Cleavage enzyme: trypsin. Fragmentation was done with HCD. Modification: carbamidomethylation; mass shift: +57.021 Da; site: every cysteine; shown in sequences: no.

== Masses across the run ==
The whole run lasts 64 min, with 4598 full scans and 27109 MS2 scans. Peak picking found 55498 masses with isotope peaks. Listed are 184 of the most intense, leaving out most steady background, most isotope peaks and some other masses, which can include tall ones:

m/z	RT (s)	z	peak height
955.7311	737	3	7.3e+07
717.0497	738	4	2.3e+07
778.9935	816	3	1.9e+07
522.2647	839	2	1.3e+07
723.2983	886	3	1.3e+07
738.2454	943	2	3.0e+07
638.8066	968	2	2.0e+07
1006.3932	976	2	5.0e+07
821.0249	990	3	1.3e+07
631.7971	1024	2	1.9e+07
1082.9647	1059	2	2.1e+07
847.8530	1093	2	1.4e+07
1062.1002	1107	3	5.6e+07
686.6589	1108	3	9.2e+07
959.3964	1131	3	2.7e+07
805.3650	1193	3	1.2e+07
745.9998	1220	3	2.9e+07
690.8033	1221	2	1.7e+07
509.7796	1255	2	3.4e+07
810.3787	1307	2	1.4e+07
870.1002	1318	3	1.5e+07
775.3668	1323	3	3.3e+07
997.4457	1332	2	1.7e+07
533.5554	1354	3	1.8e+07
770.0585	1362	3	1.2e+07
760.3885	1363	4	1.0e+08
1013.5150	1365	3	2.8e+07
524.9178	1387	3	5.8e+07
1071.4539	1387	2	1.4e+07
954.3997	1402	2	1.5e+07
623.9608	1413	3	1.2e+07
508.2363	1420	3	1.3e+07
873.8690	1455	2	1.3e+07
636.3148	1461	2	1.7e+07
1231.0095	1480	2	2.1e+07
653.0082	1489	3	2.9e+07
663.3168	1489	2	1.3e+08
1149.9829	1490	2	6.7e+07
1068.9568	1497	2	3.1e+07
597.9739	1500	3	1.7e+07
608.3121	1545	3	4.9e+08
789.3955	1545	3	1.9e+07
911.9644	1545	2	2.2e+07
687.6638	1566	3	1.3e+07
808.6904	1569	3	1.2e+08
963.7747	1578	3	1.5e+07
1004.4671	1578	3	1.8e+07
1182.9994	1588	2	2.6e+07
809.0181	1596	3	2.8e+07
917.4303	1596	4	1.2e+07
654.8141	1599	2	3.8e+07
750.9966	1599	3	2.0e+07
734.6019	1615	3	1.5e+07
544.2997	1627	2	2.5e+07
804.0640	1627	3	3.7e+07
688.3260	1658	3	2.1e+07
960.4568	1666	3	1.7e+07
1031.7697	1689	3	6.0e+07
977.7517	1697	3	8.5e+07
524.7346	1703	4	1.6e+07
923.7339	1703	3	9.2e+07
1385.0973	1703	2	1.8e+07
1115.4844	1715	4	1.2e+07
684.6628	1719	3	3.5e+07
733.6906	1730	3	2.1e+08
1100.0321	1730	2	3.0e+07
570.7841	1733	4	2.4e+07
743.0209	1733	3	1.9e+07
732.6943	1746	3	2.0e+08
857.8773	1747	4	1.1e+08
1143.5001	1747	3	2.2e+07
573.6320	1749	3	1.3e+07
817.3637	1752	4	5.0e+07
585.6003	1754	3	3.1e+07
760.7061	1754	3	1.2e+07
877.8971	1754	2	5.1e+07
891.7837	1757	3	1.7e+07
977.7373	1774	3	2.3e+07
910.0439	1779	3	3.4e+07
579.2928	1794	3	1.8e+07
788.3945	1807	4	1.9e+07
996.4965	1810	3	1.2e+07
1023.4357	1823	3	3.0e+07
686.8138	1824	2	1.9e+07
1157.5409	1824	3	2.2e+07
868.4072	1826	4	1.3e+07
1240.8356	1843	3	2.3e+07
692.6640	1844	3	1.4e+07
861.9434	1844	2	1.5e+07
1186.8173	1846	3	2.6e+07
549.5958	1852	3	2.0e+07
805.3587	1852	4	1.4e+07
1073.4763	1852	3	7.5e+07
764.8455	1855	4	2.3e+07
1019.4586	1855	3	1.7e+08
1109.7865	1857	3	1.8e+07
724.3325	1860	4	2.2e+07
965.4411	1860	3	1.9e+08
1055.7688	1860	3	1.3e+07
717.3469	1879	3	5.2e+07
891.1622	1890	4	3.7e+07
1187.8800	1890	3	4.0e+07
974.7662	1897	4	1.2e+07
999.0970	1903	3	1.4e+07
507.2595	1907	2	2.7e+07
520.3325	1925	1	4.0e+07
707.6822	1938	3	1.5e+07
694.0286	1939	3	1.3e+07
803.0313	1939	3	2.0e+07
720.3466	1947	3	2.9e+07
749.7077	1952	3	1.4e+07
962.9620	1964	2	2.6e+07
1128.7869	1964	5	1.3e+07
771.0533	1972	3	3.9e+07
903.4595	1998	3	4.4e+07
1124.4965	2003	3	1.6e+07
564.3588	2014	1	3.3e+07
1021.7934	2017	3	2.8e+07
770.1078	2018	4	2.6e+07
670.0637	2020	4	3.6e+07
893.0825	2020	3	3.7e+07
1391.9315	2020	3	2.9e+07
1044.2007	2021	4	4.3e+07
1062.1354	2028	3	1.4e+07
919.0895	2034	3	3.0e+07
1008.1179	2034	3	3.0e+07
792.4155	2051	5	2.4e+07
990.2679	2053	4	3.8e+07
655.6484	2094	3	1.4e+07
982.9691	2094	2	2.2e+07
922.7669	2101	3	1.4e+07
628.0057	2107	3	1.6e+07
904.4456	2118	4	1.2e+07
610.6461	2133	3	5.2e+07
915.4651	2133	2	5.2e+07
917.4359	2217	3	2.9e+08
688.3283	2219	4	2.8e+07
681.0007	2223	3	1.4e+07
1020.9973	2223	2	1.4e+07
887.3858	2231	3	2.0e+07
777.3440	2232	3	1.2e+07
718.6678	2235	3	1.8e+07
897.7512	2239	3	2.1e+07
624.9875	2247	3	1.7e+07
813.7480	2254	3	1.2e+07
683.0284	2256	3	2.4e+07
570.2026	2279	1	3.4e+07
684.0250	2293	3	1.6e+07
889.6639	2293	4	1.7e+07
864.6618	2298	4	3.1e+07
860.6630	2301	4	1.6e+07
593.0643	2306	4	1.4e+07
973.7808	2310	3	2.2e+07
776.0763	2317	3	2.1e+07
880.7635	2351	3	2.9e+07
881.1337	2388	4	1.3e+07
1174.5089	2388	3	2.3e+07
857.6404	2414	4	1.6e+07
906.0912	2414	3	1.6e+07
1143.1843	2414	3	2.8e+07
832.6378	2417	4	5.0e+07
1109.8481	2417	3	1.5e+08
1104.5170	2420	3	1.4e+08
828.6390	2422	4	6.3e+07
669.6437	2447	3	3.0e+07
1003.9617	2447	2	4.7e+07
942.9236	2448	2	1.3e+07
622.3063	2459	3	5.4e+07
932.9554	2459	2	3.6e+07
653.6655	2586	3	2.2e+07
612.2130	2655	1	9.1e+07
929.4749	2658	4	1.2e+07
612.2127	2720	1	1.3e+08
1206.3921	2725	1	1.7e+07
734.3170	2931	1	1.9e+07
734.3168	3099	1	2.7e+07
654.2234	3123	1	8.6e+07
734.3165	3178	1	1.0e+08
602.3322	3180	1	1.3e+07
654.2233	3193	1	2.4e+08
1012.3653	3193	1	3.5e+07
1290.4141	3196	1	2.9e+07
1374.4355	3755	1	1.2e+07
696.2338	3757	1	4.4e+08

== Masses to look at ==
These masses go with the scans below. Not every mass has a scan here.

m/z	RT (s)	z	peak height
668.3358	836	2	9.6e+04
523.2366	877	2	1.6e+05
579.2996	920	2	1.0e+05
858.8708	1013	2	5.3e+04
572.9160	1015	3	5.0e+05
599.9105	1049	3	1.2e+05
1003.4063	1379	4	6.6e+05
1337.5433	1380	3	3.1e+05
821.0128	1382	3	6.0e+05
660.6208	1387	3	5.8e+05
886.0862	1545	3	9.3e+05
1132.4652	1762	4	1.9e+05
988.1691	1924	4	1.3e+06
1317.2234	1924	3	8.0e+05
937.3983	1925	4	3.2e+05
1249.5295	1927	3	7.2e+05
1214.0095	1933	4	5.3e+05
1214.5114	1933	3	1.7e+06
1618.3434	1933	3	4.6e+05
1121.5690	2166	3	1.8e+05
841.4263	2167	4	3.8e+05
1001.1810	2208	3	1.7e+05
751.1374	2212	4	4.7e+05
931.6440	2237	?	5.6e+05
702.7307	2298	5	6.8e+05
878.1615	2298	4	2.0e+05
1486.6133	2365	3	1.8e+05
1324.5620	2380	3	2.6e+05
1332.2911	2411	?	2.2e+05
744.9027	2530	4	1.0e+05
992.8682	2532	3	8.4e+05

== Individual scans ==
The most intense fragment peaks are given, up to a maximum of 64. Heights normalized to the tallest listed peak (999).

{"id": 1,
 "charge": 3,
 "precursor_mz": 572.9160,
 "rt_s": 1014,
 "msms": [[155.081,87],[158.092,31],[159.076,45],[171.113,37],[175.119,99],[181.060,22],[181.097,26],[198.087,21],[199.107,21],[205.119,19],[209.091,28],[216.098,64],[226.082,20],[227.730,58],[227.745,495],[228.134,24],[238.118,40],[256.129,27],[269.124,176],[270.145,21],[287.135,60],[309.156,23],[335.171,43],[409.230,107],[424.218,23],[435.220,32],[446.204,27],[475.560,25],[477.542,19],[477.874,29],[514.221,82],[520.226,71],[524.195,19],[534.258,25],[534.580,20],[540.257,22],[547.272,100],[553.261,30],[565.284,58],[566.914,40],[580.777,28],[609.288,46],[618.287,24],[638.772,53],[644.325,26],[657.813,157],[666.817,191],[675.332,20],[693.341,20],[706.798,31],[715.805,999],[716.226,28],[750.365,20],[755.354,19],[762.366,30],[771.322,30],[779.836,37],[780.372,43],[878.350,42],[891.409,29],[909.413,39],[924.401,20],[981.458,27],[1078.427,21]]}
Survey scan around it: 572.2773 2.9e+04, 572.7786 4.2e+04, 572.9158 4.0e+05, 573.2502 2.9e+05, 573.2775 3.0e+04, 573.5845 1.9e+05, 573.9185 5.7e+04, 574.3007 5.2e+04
Ions assigned: y1 at 175.119; y3 at 409.230; y3(2+) at 205.119; y7 at 878.350; y9 at 1078.427; y11(2+) at 638.772; y13(2+) at 715.805; y13(3+) at 477.542; y14(2+) at 779.836; y14(3+) at 520.226; b2 at 159.076; b3 at 287.135; y1-17 at 158.092; y5-98 at 565.284; y6-98 at 693.341; y7-98 at 780.372; y8-98 at 909.413; y12-98(2+) at 618.287; y13-98(2+) at 666.817; y13-18(2+) at 706.798; y14-17(2+) at 771.322; b3-18 at 269.124; prec-98(3+) at 540.257; prec-18(3+) at 566.914; int PG at 155.081; int PT-28 at 171.113; int PT-18 at 181.097; int SQ-18 at 198.087; int PT at 199.107; int SQ at 216.098; int GPT-18 at 238.118; int GPT at 256.129; int PTA at 270.145; int PGPTA at 424.218; int PGPTAE at 553.261; y13(3+) M+1 at 477.874
Possible peptides:
  ASQPGPTAESQSS(ph)PHR	85%
  ASQPGPTAESQS(ph)SPHR	15%

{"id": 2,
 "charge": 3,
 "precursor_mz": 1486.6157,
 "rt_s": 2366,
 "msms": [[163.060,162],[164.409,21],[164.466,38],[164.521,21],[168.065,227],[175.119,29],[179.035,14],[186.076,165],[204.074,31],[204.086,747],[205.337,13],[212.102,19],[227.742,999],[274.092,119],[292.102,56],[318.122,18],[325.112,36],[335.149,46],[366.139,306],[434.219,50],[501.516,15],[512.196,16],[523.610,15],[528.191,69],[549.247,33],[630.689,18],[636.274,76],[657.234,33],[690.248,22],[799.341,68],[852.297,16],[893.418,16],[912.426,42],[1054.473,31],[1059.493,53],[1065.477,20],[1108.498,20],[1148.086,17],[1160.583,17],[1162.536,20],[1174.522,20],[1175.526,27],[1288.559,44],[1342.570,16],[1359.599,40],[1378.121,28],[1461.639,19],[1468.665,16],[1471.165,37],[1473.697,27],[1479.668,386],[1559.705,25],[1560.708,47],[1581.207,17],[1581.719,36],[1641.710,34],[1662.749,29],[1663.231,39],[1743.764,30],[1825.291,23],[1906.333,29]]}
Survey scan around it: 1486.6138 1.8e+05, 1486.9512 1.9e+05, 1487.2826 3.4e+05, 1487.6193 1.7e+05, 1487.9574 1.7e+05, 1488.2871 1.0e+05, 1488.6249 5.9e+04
Ions assigned: y1 at 175.119; y2 at 335.149; y3 at 434.219; y4 at 549.247; y5 at 636.274; y6 at 799.341; y7 at 912.426; y8 at 1059.493; y9 at 1174.522; y10 at 1288.559; y11 at 1359.599; y13 at 1559.705; y19(2+) at 1065.477; b16 at 1581.719; y2-17 at 318.122; y11-17 at 1342.570; HexNAc-2H2O at 168.065; HexNAc-H2O at 186.076; HexNAc at 204.086; HexHexNAc at 366.139; Hex2HexNAc at 528.191; Y2(3+) at 1054.473; Y3(3+) at 1108.498; Y0(2+) at 1378.121; Y1(2+) at 1479.668; Y2(2+) at 1581.207; int PN at 212.102; y9 M+1 at 1175.526; y13 M+1 at 1560.708
Possible peptides:
  LPNETAGPETGESLANDFLYSDVCR carrying about 1703 Da of N-glycan of unsettled composition	90%

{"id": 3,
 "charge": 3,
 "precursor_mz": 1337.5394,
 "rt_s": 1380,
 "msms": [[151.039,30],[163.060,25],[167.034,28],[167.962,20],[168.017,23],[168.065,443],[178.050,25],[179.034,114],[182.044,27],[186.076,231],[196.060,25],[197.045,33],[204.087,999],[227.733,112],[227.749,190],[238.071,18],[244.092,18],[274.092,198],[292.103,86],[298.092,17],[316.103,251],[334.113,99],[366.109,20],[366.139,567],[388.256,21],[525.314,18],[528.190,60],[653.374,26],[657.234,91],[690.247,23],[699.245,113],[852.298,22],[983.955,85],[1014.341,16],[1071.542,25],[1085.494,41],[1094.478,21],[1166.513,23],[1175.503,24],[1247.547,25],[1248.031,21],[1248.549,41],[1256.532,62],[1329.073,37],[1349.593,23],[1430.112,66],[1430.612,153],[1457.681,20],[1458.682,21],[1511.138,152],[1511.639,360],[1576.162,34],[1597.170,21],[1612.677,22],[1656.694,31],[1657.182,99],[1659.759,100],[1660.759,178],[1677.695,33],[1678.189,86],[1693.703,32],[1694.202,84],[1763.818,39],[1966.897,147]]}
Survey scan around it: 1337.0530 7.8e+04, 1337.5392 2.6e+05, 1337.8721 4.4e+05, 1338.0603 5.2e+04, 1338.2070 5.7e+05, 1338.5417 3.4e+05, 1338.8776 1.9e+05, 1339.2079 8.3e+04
Ions assigned: y4 at 388.256; y5 at 525.314; y6 at 653.374; y10 at 1071.542; b3 at 244.092; HexNAc-2H2O at 168.065; HexNAc-H2O at 186.076; HexNAc at 204.087; NeuAc-H2O at 274.092; NeuAc at 292.103; HexHexNAc at 366.139; Hex2HexNAc at 528.190; HexHexNAcNeuAc at 657.234; Y1(2+) at 983.955; Y2(2+) at 1085.494; Y3(2+) at 1166.513; Y4(2+) at 1247.547; Y0 at 1763.818; Y1 at 1966.897
Possible peptides:
  DAGYTN(HexNAc5Hex4NeuAc2)ATTTDQHGLAK at M+1	90%

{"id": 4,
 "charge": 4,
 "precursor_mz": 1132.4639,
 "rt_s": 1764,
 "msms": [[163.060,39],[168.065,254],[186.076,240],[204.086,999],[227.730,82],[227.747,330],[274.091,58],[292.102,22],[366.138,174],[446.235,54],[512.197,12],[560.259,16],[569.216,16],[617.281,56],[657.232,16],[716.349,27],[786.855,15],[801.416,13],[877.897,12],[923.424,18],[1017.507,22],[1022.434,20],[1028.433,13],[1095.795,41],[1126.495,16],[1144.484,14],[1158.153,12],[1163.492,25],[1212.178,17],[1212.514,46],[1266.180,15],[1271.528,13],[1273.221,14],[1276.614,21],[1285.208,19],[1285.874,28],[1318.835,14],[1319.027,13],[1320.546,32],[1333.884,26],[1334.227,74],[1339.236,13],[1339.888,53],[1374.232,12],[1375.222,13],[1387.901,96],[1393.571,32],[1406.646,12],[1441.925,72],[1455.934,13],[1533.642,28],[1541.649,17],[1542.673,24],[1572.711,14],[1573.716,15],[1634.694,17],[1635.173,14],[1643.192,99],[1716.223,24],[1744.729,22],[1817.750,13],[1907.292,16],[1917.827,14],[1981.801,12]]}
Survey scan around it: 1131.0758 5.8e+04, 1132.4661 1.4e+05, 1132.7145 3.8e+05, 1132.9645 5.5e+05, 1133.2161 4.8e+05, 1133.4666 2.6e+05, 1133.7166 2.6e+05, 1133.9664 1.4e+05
Ions assigned: y4 at 560.259; y5 at 617.281; y6 at 716.349; y9 at 1017.507; y11 at 1276.614; y16 at 1917.827; HexNAc-2H2O at 168.065; HexNAc-H2O at 186.076; HexNAc at 204.086; HexHexNAc at 366.138; HexHexNAcFuc at 512.197; Y1(3+) at 1095.795; Y1+Fuc(3+) at 1144.484; Y2(3+) at 1163.492; Y2+Fuc(3+) at 1212.178; Y4(3+) at 1271.528; Y0(2+) at 1541.649; Y1(2+) at 1643.192; Y1+Fuc(2+) at 1716.223; Y2(2+) at 1744.729; Y2+Fuc(2+) at 1817.750; Y2+Fuc(3+) M+1 at 1212.514
Possible peptides:
  AIDYCSFGNHSCQHECVSTLVGPQCR carrying about 1445 Da of N-glycan of unsettled composition	90%

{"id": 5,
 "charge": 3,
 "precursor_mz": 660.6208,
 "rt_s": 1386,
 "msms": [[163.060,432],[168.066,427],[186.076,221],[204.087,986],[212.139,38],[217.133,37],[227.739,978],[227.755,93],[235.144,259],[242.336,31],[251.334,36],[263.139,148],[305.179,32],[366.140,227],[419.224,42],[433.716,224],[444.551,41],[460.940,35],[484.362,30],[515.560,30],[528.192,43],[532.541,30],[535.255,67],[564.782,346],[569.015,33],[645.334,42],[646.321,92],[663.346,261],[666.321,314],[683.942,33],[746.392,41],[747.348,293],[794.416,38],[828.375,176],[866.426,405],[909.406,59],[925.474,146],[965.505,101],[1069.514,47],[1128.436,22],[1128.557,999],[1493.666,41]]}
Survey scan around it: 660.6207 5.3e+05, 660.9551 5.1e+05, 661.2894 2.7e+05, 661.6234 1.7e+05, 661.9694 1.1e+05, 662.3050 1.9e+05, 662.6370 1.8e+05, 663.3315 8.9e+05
Ions assigned: y3 at 305.179; y4 at 419.224; y6 at 663.346; b2 at 263.139; y6-18 at 645.334; y6-17 at 646.321; a2 at 235.144; HexNAc-2H2O at 168.066; HexNAc-H2O at 186.076; HexNAc at 204.087; HexHexNAc at 366.140; Y2(3+) at 444.551; Hex2HexNAc at 528.192; Y1(2+) at 564.782; Y2(2+) at 666.321; Y3(2+) at 747.348; Y4(2+) at 828.375; Y5(2+) at 909.406; Y0 at 925.474; Y1 at 1128.557; Y3 at 1493.666
Possible peptides:
  YVPFN(HexNAc2Hex4)GTK	90%

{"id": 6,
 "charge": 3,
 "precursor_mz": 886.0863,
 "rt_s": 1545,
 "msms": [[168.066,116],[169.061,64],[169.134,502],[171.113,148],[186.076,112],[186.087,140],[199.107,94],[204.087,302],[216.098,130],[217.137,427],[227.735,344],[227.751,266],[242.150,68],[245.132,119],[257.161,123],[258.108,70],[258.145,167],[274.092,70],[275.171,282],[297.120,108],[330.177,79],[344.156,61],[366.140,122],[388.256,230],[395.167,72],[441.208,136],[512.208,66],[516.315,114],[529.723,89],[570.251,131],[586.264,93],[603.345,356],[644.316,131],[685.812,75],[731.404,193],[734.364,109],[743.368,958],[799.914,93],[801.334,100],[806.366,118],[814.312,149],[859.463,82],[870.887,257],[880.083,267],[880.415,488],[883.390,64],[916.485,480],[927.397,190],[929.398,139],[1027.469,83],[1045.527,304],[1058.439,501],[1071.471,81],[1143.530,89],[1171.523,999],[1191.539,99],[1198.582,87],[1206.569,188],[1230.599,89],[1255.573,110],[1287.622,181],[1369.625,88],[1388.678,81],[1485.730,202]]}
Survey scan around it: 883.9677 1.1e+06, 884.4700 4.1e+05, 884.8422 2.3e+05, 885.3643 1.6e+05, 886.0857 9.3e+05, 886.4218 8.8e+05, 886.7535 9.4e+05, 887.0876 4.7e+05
Ions assigned: y2 at 275.171; y3 at 388.256; y4 at 516.315; y5 at 603.345; y6 at 731.404; y7 at 859.463; y8 at 916.485; y9 at 1045.527; y11 at 1230.599; y12 at 1287.622; y12(2+) at 644.316; y13 at 1388.678; y14 at 1485.730; y14(2+) at 743.368; y15(2+) at 799.914; y22(2+) at 1206.569; b2 at 245.132; b7 at 801.334; b8 at 929.398; b9 at 1058.439; b9(2+) at 529.723; b10 at 1171.523; b10(2+) at 586.264; b12 at 1369.625; b15(2+) at 806.366; b16(2+) at 870.887; b22(2+) at 1191.539; b23(2+) at 1255.573; y2-18 at 257.161; y2-17 at 258.145; y14-18(2+) at 734.364; a2 at 217.137; a10 at 1143.530; prec-18(3+) at 880.083; prec-17(3+) at 880.415; int PT-28 at 171.113; int GQ at 186.087; int PT at 199.107; int QS at 216.098; int QL at 242.150; int QE at 258.108; int QQS at 344.156; int HQE at 395.167; int PTGGQ at 441.208; int PTGGQE at 570.251
Possible peptides:
  LMGCTTHQELPTGGQEGQQSQLQK	99%

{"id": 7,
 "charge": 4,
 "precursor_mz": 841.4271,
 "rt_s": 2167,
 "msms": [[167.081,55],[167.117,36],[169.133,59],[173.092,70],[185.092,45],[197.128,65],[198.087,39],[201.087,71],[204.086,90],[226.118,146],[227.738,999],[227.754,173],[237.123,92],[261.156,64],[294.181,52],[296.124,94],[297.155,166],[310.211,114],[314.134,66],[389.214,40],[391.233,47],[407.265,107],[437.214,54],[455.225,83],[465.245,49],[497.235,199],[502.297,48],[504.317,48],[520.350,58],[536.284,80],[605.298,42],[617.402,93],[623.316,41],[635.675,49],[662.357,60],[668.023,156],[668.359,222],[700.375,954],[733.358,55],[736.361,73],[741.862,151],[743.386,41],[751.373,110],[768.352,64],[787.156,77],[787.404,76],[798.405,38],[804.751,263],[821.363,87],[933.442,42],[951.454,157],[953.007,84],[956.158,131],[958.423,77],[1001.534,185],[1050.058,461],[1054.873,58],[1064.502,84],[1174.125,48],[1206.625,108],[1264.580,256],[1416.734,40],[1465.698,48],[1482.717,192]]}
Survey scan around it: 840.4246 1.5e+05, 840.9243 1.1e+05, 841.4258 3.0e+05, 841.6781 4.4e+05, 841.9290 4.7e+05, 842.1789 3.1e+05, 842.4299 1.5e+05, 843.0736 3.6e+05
Ions assigned: y2 at 261.156; y7 at 821.363; y8 at 958.423; y13 at 1482.717; y13(2+) at 741.862; y14(2+) at 798.405; y17(2+) at 953.007; y17(3+) at 635.675; y18(2+) at 1001.534; y18(3+) at 668.023; y19(2+) at 1050.058; y19(3+) at 700.375; y20(3+) at 743.386; y22(2+) at 1206.625; y22(3+) at 804.751; y27(3+) at 956.158; y30(3+) at 1054.873; b2 at 201.087; b5 at 497.235; b8 at 736.361; b10 at 951.454; b13 at 1264.580; y4-18(2+) at 237.123; y13-17 at 1465.698; b10-18 at 933.442; a2 at 173.092; int PS-18 at 167.081; int PV-28 at 169.133; int PS at 185.092; int PV at 197.128; int PQ at 226.118; int PPV at 294.181; int PSE-18 at 296.124; int PQA at 297.155; int PVL at 310.211; int PSE at 314.134; int PPPV at 391.233; int PPVL at 407.265; int PAASQ at 455.225; int PQAPA at 465.245; int PPPVL at 504.317; int PPVLI at 520.350; int PQAPAA at 536.284; int PPPVLI at 617.402; int PSINIH at 662.357; y18(3+) M+1 at 668.359
Possible peptides:
  AEPQAPAASQPSEPPPVLIPSINIHSENTENK	90%

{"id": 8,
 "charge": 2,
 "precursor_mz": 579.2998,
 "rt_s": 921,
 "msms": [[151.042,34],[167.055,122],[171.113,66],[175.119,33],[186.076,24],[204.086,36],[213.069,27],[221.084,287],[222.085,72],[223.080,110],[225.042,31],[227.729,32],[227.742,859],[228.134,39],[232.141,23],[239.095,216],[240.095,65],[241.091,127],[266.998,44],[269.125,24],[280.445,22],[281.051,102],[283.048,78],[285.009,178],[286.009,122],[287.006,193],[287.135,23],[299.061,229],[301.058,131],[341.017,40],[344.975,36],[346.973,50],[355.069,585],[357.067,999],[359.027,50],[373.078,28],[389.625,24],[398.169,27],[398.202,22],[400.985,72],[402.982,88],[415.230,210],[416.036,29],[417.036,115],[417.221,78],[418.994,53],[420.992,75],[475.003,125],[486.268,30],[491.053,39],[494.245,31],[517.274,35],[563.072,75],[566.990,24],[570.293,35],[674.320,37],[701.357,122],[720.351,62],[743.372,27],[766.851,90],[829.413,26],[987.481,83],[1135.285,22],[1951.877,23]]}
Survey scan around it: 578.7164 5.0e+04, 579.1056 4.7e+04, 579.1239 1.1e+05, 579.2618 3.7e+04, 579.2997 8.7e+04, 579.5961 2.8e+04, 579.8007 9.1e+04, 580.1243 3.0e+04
Ions assigned: y4 at 415.230; y5 at 486.268; y8 at 701.357; y9 at 829.413; y11 at 987.481; y11(2+) at 494.245; b2 at 171.113; b3 at 228.134; b9 at 743.372; y4-17 at 398.202; prec-18(2+) at 570.293
Possible peptides:
  AVGTQGSAAPGNK	90%

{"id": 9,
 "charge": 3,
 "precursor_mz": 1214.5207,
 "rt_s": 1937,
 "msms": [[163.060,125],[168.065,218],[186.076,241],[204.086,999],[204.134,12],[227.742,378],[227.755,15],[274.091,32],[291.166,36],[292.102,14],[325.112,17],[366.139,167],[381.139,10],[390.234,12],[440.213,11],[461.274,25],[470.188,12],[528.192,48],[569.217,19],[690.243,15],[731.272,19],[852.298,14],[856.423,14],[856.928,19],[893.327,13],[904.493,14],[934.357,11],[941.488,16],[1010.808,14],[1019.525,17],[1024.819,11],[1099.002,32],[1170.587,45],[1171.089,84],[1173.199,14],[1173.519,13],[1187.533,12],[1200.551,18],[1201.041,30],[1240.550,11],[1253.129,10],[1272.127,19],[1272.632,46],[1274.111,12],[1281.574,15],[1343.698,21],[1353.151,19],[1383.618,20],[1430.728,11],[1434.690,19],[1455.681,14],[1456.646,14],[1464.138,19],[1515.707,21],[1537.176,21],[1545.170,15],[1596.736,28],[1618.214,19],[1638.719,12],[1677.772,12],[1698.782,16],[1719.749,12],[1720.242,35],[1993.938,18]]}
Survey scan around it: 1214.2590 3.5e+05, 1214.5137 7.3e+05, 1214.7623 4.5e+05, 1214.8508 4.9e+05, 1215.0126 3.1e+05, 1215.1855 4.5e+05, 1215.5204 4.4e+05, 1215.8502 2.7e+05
Ions assigned: y2 at 204.134; y3 at 291.166; y4 at 390.234; y5 at 461.274; y9 at 904.493; y10 at 1019.525; y13 at 1343.698; y14 at 1430.728; b7-17 at 731.272; HexNAc-2H2O at 168.065; HexNAc-H2O at 186.076; HexNAc at 204.086; HexHexNAc at 366.139; Hex2HexNAc at 528.192; Y1(2+) at 1099.002; Y2(2+) at 1200.551; Y3(2+) at 1281.574; Y0 at 1993.938; int PNLD at 440.213
Possible peptides:
  TNSTCSPNLDACLVAVSGK with an N-glycan of about 1648 Da, composition not settled	90%

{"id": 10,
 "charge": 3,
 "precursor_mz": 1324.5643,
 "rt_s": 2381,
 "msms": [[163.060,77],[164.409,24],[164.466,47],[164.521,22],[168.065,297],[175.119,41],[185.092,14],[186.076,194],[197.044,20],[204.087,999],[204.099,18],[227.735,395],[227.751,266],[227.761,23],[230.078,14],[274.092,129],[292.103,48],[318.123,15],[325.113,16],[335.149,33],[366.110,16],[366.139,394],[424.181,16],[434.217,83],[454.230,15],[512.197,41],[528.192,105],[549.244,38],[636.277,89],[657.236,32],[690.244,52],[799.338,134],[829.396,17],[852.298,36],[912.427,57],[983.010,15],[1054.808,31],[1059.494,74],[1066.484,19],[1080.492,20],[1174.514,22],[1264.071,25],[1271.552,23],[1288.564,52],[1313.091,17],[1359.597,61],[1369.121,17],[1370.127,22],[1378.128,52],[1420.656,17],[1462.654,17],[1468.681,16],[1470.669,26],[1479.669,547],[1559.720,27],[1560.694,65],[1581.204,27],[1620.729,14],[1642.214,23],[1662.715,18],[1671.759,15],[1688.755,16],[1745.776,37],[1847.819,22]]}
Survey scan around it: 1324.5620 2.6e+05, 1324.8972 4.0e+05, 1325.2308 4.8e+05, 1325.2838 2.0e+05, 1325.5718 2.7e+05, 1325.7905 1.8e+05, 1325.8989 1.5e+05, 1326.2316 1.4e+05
Ions assigned: y1 at 175.119; y2 at 335.149; y3 at 434.217; y4 at 549.244; y5 at 636.277; y6 at 799.338; y7 at 912.427; y8 at 1059.494; y9 at 1174.514; y10 at 1288.564; y11 at 1359.597; y13 at 1559.720; y14 at 1688.755; y15 at 1745.776; b4 at 454.230; y2-17 at 318.123; HexNAc-2H2O at 168.065; HexNAc-H2O at 186.076; HexNAc at 204.087; HexHexNAc at 366.139; Hex2HexNAc at 528.192; Y0(2+) at 1378.128; Y1(2+) at 1479.669; Y2(2+) at 1581.204; int ND at 230.078
Possible peptides:
  LPNETAGPETGESLANDFLYSDVCR with an N-glycan of about 1216 Da, composition not settled	90%

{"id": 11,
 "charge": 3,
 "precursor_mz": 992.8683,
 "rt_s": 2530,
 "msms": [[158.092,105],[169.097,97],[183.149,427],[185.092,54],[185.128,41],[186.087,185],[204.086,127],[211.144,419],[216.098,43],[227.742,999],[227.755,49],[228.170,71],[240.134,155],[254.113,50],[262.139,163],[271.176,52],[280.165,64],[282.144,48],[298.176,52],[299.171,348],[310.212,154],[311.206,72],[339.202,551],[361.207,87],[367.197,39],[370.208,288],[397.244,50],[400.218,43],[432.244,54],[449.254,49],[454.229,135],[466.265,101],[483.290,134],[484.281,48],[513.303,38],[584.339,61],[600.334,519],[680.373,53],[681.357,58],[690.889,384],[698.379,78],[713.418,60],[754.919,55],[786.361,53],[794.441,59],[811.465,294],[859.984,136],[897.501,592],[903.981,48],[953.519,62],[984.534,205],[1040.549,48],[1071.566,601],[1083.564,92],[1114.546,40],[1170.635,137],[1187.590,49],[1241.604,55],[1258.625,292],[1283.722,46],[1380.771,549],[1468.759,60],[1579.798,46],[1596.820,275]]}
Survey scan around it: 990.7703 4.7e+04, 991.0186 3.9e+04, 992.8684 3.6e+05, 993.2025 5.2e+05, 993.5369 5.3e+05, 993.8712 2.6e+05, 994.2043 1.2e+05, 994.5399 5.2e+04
Ions assigned: y2 at 262.139; y3 at 361.207; y4 at 432.244; y6 at 600.334; y7 at 713.418; y9 at 897.501; y9(2+) at 449.254; y10 at 984.534; y11 at 1071.566; y12 at 1170.635; y13 at 1283.722; y14 at 1380.771; y14(2+) at 690.889; y15(2+) at 754.919; y17(2+) at 859.984; y22(2+) at 1083.564; b2 at 186.087; b3 at 299.171; b4 at 370.208; b5 at 483.290; b6 at 584.339; b7 at 698.379; b8 at 811.465; b12 at 1187.590; b13 at 1258.625; b15 at 1468.759; b16 at 1596.820; b3-17 at 282.144; b5-17 at 466.265; b7-18 at 680.373; b7-17 at 681.357; b8-17 at 794.441; b13-17 at 1241.604; b16-17 at 1579.798; a2 at 158.092; a3 at 271.176; int AP at 169.097; int PL-28 at 183.149; int SP at 185.092; int AI at 185.128; int PL at 211.144; int TN at 216.098; int PAA at 240.134; int PSL-18 at 280.165; int PSL at 298.176; int PLV at 310.212; int PLQ at 339.202; int PLVS at 397.244; int AITN at 400.218; int PAAVD at 454.229
Possible peptides:
  NAIAITNISSSDAPLQPLVSSPSLPAAVDK	99%

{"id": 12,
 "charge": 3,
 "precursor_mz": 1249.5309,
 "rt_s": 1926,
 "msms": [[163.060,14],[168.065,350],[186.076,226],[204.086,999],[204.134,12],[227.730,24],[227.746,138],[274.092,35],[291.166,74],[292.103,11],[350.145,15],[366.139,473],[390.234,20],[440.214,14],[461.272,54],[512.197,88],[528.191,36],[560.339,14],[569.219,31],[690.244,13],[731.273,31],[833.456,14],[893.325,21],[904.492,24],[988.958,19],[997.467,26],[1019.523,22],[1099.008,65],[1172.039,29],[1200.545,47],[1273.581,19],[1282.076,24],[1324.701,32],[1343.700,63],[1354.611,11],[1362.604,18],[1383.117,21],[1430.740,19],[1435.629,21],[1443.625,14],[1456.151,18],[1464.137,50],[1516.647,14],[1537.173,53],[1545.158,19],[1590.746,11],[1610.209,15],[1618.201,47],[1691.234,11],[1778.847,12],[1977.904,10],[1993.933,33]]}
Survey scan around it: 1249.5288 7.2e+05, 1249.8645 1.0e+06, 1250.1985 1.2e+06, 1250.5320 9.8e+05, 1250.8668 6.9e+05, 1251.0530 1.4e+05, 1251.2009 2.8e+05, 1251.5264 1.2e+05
Ions assigned: y2 at 204.134; y3 at 291.166; y4 at 390.234; y5 at 461.272; y6 at 560.339; y8 at 833.456; y9 at 904.492; y10 at 1019.523; y13 at 1343.700; y14 at 1430.740; y15 at 1590.746; y17 at 1778.847; b7-17 at 731.273; b14-17 at 1516.647; HexNAc-2H2O at 168.065; HexNAc-H2O at 186.076; HexNAc at 204.086; HexHexNAc at 366.139; HexHexNAcFuc at 512.197; Hex2HexNAc at 528.191; Y0(2+) at 997.467; Y1(2+) at 1099.008; Y1+Fuc(2+) at 1172.039; Y2(2+) at 1200.545; Y2+Fuc(2+) at 1273.581; Y4(2+) at 1362.604; Y5(2+) at 1443.625; Y0 at 1993.933; int PNLD at 440.214
Possible peptides:
  TNSTCSPNLDACLVAVSGK, glycosylated (about 1753 Da of glycan, composition uncertain)	90%

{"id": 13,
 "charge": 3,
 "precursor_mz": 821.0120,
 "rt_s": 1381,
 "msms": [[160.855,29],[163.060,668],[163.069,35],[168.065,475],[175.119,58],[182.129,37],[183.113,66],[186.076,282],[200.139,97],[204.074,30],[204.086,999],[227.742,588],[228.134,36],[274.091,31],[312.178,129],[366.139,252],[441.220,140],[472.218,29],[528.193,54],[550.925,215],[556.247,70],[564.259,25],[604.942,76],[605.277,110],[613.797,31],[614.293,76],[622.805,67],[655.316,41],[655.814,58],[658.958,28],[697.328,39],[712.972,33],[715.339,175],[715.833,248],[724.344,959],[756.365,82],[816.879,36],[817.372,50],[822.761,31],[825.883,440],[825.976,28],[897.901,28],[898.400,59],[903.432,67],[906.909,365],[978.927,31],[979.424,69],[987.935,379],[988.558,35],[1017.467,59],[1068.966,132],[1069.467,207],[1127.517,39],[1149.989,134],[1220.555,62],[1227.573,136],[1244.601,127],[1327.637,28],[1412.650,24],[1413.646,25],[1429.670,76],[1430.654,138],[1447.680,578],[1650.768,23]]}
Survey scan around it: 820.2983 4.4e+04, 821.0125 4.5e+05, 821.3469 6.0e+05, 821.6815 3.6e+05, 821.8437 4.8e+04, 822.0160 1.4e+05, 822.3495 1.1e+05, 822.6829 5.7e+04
Ions assigned: y1 at 175.119; y2 at 312.178; y3 at 441.220; y4 at 556.247; y5 at 655.316; y6 at 756.365; y7 at 903.432; y8 at 1017.467; b2 at 228.134; b4-17 at 472.218; a2 at 200.139; HexNAc-2H2O at 168.065; HexNAc-H2O at 186.076; HexNAc at 204.086; HexHexNAc at 366.139; Hex2HexNAc at 528.193; Y2(3+) at 550.925; Y3(3+) at 604.942; Y0(2+) at 622.805; Y4(3+) at 658.958; Y5(3+) at 712.972; Y1(2+) at 724.344; Y2(2+) at 825.883; Y3(2+) at 906.909; Y4(2+) at 987.935; Y5(2+) at 1068.966; Y0 at 1244.601; Y1 at 1447.680; Y2 at 1650.768; Y3(3+) M+1 at 605.277; Y5(2+) M+1 at 1069.467
Possible peptides:
  QVN(HexNAc2Hex5)FTVDEHR	90%

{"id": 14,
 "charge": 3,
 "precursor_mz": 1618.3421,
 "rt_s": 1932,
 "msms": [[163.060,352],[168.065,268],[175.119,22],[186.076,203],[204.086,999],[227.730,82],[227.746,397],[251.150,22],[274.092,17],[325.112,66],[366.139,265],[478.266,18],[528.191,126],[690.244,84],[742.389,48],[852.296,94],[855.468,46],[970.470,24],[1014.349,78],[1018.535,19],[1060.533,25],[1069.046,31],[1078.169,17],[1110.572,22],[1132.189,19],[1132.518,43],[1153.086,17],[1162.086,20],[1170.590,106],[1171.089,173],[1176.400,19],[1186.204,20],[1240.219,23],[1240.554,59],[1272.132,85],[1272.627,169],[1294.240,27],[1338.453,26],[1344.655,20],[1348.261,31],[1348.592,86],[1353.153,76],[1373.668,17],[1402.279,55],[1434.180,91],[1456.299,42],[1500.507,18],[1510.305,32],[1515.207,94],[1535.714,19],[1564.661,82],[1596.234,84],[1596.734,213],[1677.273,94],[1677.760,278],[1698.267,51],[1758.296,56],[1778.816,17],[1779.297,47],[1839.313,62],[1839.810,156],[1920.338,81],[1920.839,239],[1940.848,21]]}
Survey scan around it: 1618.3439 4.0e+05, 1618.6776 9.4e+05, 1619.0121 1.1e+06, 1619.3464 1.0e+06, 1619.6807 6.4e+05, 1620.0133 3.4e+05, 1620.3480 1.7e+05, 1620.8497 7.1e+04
Ions assigned: y1 at 175.119; b7 at 742.389; b8 at 855.468; b9 at 1018.535; HexNAc-2H2O at 168.065; HexNAc-H2O at 186.076; HexNAc at 204.086; NeuAc-H2O at 274.092; HexHexNAc at 366.139; Hex2HexNAc at 528.191; Y1(2+) at 1069.046; Y2(2+) at 1170.590; Y2(2+) M+1 at 1171.089
Possible peptides:
  YGTALVHLYVNETLANR carrying about 2919 Da of N-glycan of unsettled composition	90%

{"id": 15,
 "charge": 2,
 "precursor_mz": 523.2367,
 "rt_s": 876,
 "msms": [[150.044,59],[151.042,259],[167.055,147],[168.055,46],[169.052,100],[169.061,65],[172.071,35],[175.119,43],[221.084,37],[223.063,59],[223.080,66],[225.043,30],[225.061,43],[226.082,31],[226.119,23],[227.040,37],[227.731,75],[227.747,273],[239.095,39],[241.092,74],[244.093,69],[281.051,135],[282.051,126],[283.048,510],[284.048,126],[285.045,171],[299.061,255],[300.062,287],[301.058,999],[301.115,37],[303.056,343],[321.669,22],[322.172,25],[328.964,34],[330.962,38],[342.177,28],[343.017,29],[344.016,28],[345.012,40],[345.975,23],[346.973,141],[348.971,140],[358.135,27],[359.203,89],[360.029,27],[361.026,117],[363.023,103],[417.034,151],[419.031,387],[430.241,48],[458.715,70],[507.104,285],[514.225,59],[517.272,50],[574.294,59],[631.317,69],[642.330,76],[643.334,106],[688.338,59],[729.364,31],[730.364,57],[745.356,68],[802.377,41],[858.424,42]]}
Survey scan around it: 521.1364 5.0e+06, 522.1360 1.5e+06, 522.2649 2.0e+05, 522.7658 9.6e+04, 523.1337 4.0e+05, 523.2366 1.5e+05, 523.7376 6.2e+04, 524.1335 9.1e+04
Ions assigned: y1 at 175.119; y3 at 359.203; y4 at 430.241; y5 at 517.272; y6 at 574.294; y7 at 631.317; y8 at 688.338; y9 at 745.356; y10 at 802.377; y12(2+) at 458.715; b3 at 244.093; b4 at 301.115; b5 at 358.135; y3-17 at 342.177; b2-18 at 169.061; b3-18 at 226.082
Possible peptides:
  (ac)-SGGGGGGGSAPSR	90%

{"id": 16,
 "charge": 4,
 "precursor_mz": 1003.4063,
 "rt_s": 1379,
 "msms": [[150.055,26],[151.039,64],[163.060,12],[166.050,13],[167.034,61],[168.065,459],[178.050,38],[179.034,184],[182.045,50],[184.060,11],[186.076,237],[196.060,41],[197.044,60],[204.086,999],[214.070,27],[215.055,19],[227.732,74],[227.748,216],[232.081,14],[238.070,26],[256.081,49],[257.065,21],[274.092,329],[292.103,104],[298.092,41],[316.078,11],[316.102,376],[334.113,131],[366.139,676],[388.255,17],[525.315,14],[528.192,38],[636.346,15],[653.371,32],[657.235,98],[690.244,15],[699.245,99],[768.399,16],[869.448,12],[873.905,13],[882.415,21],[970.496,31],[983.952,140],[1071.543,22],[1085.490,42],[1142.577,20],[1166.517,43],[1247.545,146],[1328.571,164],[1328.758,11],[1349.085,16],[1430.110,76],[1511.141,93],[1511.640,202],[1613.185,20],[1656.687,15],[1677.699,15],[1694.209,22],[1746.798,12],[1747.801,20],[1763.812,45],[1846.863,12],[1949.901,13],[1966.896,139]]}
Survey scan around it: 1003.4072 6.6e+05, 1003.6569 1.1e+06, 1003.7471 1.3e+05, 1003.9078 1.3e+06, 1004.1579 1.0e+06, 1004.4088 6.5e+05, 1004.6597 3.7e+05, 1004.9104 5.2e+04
Ions assigned: y4 at 388.255; y5 at 525.315; y6 at 653.371; y7 at 768.399; y8 at 869.448; y9 at 970.496; y10 at 1071.543; y11 at 1142.577; y6-17 at 636.346; HexNAc-2H2O at 168.065; HexNAc-H2O at 186.076; HexNAc at 204.086; NeuAc-H2O at 274.092; NeuAc at 292.103; HexHexNAc at 366.139; Hex2HexNAc at 528.192; HexHexNAcNeuAc at 657.235; Y0(2+) at 882.415; Y1(2+) at 983.952; Y2(2+) at 1085.490; Y3(2+) at 1166.517; Y4(2+) at 1247.545; Y5(2+) at 1328.571; Y0 at 1763.812; Y1 at 1966.896
Possible peptides:
  DAGYTN(HexNAc5Hex4NeuAc2)ATTTDQHGLAK at M+1	90%

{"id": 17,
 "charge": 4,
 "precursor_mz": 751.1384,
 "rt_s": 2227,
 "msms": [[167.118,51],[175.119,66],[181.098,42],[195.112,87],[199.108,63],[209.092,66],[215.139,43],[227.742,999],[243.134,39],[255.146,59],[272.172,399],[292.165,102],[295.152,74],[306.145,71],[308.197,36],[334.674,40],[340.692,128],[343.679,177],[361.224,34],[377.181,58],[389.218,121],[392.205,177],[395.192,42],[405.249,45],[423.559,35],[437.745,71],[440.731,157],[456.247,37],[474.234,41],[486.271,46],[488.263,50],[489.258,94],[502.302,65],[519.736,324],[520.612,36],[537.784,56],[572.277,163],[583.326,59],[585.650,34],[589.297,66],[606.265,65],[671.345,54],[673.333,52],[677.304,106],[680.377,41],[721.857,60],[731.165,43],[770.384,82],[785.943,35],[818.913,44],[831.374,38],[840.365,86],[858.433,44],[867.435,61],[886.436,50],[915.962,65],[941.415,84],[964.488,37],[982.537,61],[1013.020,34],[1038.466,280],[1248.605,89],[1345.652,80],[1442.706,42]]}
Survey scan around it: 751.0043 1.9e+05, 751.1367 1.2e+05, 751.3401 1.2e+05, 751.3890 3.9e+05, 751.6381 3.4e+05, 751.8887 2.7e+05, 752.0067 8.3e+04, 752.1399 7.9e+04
Ions assigned: y1 at 175.119; y2 at 272.172; y5 at 606.265; y6 at 677.304; y7 at 840.365; y8 at 941.415; y9 at 1038.466; y9(2+) at 519.736; y11 at 1248.605; y12 at 1345.652; y12(2+) at 673.333; y13 at 1442.706; y13(2+) at 721.857; y14(2+) at 770.384; y15(2+) at 818.913; y16(2+) at 867.435; y17(2+) at 915.962; y18(2+) at 964.488; y19(2+) at 1013.020; b4 at 395.192; b6 at 589.297; y2-17 at 255.146; y16-18(2+) at 858.433; b2-18 at 209.092; b3-18 at 306.145; b4-18 at 377.181; b5-18 at 474.234; a2 at 199.108; int PP-28 at 167.118; int PP at 195.112; int PPP at 292.165; int PPL at 308.197; int PPPP at 389.218; int PPPL at 405.249; int PPPPP at 486.271; int PPPPL at 502.302; int PPPPPP at 583.326
Possible peptides:
  EPPAPPPPPPPPPPPPPPPLPTYASCSPR	99%

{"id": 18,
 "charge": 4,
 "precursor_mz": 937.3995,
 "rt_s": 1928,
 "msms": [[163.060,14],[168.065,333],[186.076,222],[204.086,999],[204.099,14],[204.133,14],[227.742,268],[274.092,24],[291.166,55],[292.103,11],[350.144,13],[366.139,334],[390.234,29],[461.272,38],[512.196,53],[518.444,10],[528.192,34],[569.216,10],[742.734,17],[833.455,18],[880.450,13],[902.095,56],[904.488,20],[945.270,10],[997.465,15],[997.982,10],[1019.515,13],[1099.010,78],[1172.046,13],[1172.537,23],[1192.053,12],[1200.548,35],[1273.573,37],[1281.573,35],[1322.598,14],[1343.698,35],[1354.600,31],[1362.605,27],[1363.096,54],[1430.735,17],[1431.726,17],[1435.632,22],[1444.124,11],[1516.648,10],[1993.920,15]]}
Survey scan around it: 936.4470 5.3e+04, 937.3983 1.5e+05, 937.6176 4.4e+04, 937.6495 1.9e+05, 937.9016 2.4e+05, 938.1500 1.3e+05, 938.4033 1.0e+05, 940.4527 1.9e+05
Ions assigned: y2 at 204.133; y3 at 291.166; y4 at 390.234; y5 at 461.272; y8 at 833.455; y9 at 904.488; y10 at 1019.515; y13 at 1343.698; y14 at 1430.735; b14-17 at 1516.648; HexNAc-2H2O at 168.065; HexNAc-H2O at 186.076; HexNAc at 204.086; HexHexNAc at 366.139; HexHexNAcFuc at 512.196; Hex2HexNAc at 528.192; Y0(2+) at 997.465; Y1(2+) at 1099.010; Y1+Fuc(2+) at 1172.046; Y2(2+) at 1200.548; Y2+Fuc(2+) at 1273.573; Y3(2+) at 1281.573; Y4(2+) at 1362.605; Y0 at 1993.920; Y4(2+) M+1 at 1363.096; y14 M+1 at 1431.726
Possible peptides:
  TNSTCSPNLDACLVAVSGK, glycosylated (about 1753 Da of glycan, composition uncertain)	90%

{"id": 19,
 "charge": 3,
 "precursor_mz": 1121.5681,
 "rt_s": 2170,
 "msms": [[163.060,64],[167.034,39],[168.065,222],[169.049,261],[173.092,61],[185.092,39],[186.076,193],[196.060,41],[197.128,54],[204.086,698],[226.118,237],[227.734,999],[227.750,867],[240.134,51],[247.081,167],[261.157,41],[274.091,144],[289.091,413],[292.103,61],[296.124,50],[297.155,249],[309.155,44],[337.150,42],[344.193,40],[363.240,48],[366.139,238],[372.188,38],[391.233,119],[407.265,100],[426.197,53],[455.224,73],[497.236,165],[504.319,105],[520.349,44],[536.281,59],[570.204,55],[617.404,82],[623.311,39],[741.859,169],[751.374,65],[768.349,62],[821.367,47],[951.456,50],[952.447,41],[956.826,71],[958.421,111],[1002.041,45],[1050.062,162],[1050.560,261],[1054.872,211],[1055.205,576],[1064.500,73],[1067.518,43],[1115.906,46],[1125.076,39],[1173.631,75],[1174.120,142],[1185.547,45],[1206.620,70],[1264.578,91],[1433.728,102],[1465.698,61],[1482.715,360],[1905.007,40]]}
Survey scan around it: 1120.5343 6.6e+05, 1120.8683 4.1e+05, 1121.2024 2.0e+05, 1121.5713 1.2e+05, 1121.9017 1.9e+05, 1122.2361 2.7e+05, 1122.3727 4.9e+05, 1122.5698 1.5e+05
Same neutral mass as scan 7, at another charge and at about the same time. Shared peaks include that scan's y2, y7, y8, y13, y13(2+), y19(2+), y22(2+) and y30(3+).
Ions assigned: y2 at 261.157; y7 at 821.367; y8 at 958.421; y10 at 1185.547; y13 at 1482.715; y13(2+) at 741.859; y17 at 1905.007; y19(2+) at 1050.062; y22(2+) at 1206.620; y27(2+) at 1433.728; y30(3+) at 1054.872; b4 at 426.197; b5 at 497.236; b10 at 951.456; b13 at 1264.578; y3-18 at 372.188; y13-17 at 1465.698; a2 at 173.092; y19(2+) M+1 at 1050.560; y30(3+) M+1 at 1055.205
Possible peptides:
  AEPQAPAASQPSEPPPVLIPSINIHSENTENK	90%

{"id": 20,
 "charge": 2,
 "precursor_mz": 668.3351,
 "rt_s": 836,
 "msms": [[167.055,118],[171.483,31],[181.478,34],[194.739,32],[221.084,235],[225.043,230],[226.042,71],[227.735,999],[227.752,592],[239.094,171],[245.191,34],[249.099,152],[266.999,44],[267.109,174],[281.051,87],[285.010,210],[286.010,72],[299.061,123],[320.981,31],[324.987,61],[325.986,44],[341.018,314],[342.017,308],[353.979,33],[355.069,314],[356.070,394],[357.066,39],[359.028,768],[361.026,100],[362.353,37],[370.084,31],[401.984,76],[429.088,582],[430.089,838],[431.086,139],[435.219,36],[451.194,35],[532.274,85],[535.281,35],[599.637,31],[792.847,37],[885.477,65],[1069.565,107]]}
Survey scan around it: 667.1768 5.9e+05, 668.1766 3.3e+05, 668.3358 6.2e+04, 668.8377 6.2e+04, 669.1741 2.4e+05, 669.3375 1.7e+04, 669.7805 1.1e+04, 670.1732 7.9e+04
Ions assigned: y4 at 435.219; y5 at 532.274; y9 at 885.477; y11 at 1069.565; y11(2+) at 535.281; b2 at 267.109; b4 at 451.194; b2-18 at 249.099
Possible peptides:
  (ac)-SHPSPAGKPSNSK	90%

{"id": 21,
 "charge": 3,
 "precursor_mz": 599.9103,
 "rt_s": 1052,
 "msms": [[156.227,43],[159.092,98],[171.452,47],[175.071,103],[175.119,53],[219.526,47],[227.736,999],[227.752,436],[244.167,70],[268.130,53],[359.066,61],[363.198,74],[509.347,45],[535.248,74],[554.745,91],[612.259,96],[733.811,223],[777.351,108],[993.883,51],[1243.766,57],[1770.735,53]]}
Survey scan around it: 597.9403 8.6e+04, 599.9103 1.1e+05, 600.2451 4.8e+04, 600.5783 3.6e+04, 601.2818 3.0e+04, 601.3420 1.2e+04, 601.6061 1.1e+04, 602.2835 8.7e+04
Ions assigned: y1 at 175.119; y3 at 363.198; y5 at 535.248; y5(2+) at 268.130; y9 at 777.351; y12(2+) at 554.745; y13(2+) at 612.259; y15(2+) at 733.811; a2 at 175.071; W immonium at 159.092
Possible peptides:
  DSEGWDHGHGGGAGDTSR	90%

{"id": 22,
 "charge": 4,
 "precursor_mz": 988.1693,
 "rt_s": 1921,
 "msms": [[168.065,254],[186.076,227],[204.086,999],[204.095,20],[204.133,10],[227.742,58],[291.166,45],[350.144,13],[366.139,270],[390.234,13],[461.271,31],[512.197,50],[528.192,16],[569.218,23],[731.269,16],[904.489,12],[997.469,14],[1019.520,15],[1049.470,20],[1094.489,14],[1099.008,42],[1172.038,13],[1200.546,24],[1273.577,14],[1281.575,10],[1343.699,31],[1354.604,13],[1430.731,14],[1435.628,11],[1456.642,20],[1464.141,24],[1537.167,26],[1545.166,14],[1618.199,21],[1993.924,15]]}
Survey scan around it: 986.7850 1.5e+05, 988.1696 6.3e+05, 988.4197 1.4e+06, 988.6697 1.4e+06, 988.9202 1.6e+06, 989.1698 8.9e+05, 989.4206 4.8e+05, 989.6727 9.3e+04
Ions assigned: y2 at 204.133; y3 at 291.166; y4 at 390.234; y5 at 461.271; y9 at 904.489; y10 at 1019.520; y13 at 1343.699; y14 at 1430.731; b7-17 at 731.269; HexNAc-2H2O at 168.065; HexNAc-H2O at 186.076; HexNAc at 204.086; HexHexNAc at 366.139; HexHexNAcFuc at 512.197; Hex2HexNAc at 528.192; Y0(2+) at 997.469; Y1(2+) at 1099.008; Y1+Fuc(2+) at 1172.038; Y2(2+) at 1200.546; Y2+Fuc(2+) at 1273.577; Y3(2+) at 1281.575; Y0 at 1993.924
Possible peptides:
  TNSTCSPNLDACLVAVSGK carrying about 1956 Da of N-glycan of unsettled composition	90%

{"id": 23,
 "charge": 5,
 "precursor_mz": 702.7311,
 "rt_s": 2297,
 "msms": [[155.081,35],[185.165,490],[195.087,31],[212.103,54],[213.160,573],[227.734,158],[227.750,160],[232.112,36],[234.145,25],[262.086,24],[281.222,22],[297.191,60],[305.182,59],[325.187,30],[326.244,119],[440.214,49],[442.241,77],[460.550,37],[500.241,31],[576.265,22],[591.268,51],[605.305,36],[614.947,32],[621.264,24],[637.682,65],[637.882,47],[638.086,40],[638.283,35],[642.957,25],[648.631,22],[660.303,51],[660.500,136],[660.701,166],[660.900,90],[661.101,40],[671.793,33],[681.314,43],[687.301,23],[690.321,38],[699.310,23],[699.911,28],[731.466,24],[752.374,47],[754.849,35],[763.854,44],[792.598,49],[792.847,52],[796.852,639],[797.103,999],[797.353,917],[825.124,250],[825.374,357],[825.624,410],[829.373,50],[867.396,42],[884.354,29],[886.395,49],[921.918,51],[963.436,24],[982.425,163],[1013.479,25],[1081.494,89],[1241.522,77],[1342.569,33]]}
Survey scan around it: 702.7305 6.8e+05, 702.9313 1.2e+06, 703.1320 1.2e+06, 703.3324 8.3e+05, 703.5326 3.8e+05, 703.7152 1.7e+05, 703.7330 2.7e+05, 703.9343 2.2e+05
Ions assigned: y3 at 305.182; y4 at 442.241; y5 at 605.305; y6 at 752.374; y7 at 867.396; y8 at 982.425; y9 at 1081.494; y10 at 1241.522; y10(2+) at 621.264; y11 at 1342.569; y11(2+) at 671.793; y28(5+) at 637.682; y29(5+) at 660.303; b2 at 213.160; b3 at 326.244; a2 at 185.165; int PGG at 212.103; int IPGG at 325.187; int PGGID at 440.214; y28(5+) M+1 at 637.882; y28(5+) M+2 at 638.086; y28(5+) M+3 at 638.283; y29(5+) M+1 at 660.500; y29(5+) M+2 at 660.701; y29(5+) M+3 at 660.900
Possible peptides:
  LVIPGGIDTSTHFHQTFMNATCVDDFYHGTK	90%

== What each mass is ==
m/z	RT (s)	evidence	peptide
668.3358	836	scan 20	(ac)-SHPSPAGKPSNSK
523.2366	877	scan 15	(ac)-SGGGGGGGSAPSR
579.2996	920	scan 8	AVGTQGSAAPGNK
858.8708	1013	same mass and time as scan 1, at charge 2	ASQPGPTAESQSS(ph)PHR (site uncertain)
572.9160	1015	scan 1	ASQPGPTAESQSS(ph)PHR (site uncertain)
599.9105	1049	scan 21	DSEGWDHGHGGGAGDTSR
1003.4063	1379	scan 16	DAGYTN(HexNAc5Hex4NeuAc2)ATTTDQHGLAK at M+1
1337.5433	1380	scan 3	DAGYTN(HexNAc5Hex4NeuAc2)ATTTDQHGLAK at M+1
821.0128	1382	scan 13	QVN(HexNAc2Hex5)FTVDEHR
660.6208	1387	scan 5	YVPFN(HexNAc2Hex4)GTK
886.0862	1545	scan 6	LMGCTTHQELPTGGQEGQQSQLQK
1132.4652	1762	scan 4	AIDYCSFGNHSCQHECVSTLVGPQCR carrying about 1445 Da of N-glycan of unsettled composition
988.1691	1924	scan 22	TNSTCSPNLDACLVAVSGK with an N-glycan of about 1956 Da, composition not settled
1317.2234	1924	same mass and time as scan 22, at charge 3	TNSTCSPNLDACLVAVSGK, glycosylated (about 1956 Da of glycan, composition uncertain)
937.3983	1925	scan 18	TNSTCSPNLDACLVAVSGK carrying about 1753 Da of N-glycan of unsettled composition
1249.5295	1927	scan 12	TNSTCSPNLDACLVAVSGK plus an N-glycan near 1753 Da; its composition is open
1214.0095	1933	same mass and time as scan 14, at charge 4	YGTALVHLYVNETLANR carrying about 2919 Da of N-glycan of unsettled composition
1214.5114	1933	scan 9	TNSTCSPNLDACLVAVSGK carrying about 1648 Da of N-glycan of unsettled composition
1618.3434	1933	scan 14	YGTALVHLYVNETLANR, glycosylated (about 2919 Da of glycan, composition uncertain)
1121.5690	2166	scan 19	AEPQAPAASQPSEPPPVLIPSINIHSENTENK
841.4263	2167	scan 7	AEPQAPAASQPSEPPPVLIPSINIHSENTENK
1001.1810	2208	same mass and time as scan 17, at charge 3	EPPAPPPPPPPPPPPPPPPLPTYASCSPR
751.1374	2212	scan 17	EPPAPPPPPPPPPPPPPPPLPTYASCSPR
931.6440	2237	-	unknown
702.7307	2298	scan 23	LVIPGGIDTSTHFHQTFMNATCVDDFYHGTK
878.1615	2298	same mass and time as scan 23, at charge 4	LVIPGGIDTSTHFHQTFMNATCVDDFYHGTK
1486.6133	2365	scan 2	LPNETAGPETGESLANDFLYSDVCR plus an N-glycan near 1703 Da; its composition is open
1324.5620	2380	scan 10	LPNETAGPETGESLANDFLYSDVCR with an N-glycan of about 1216 Da, composition not settled
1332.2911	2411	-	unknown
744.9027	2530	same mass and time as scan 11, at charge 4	NAIAITNISSSDAPLQPLVSSPSLPAAVDK
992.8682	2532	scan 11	NAIAITNISSSDAPLQPLVSSPSLPAAVDK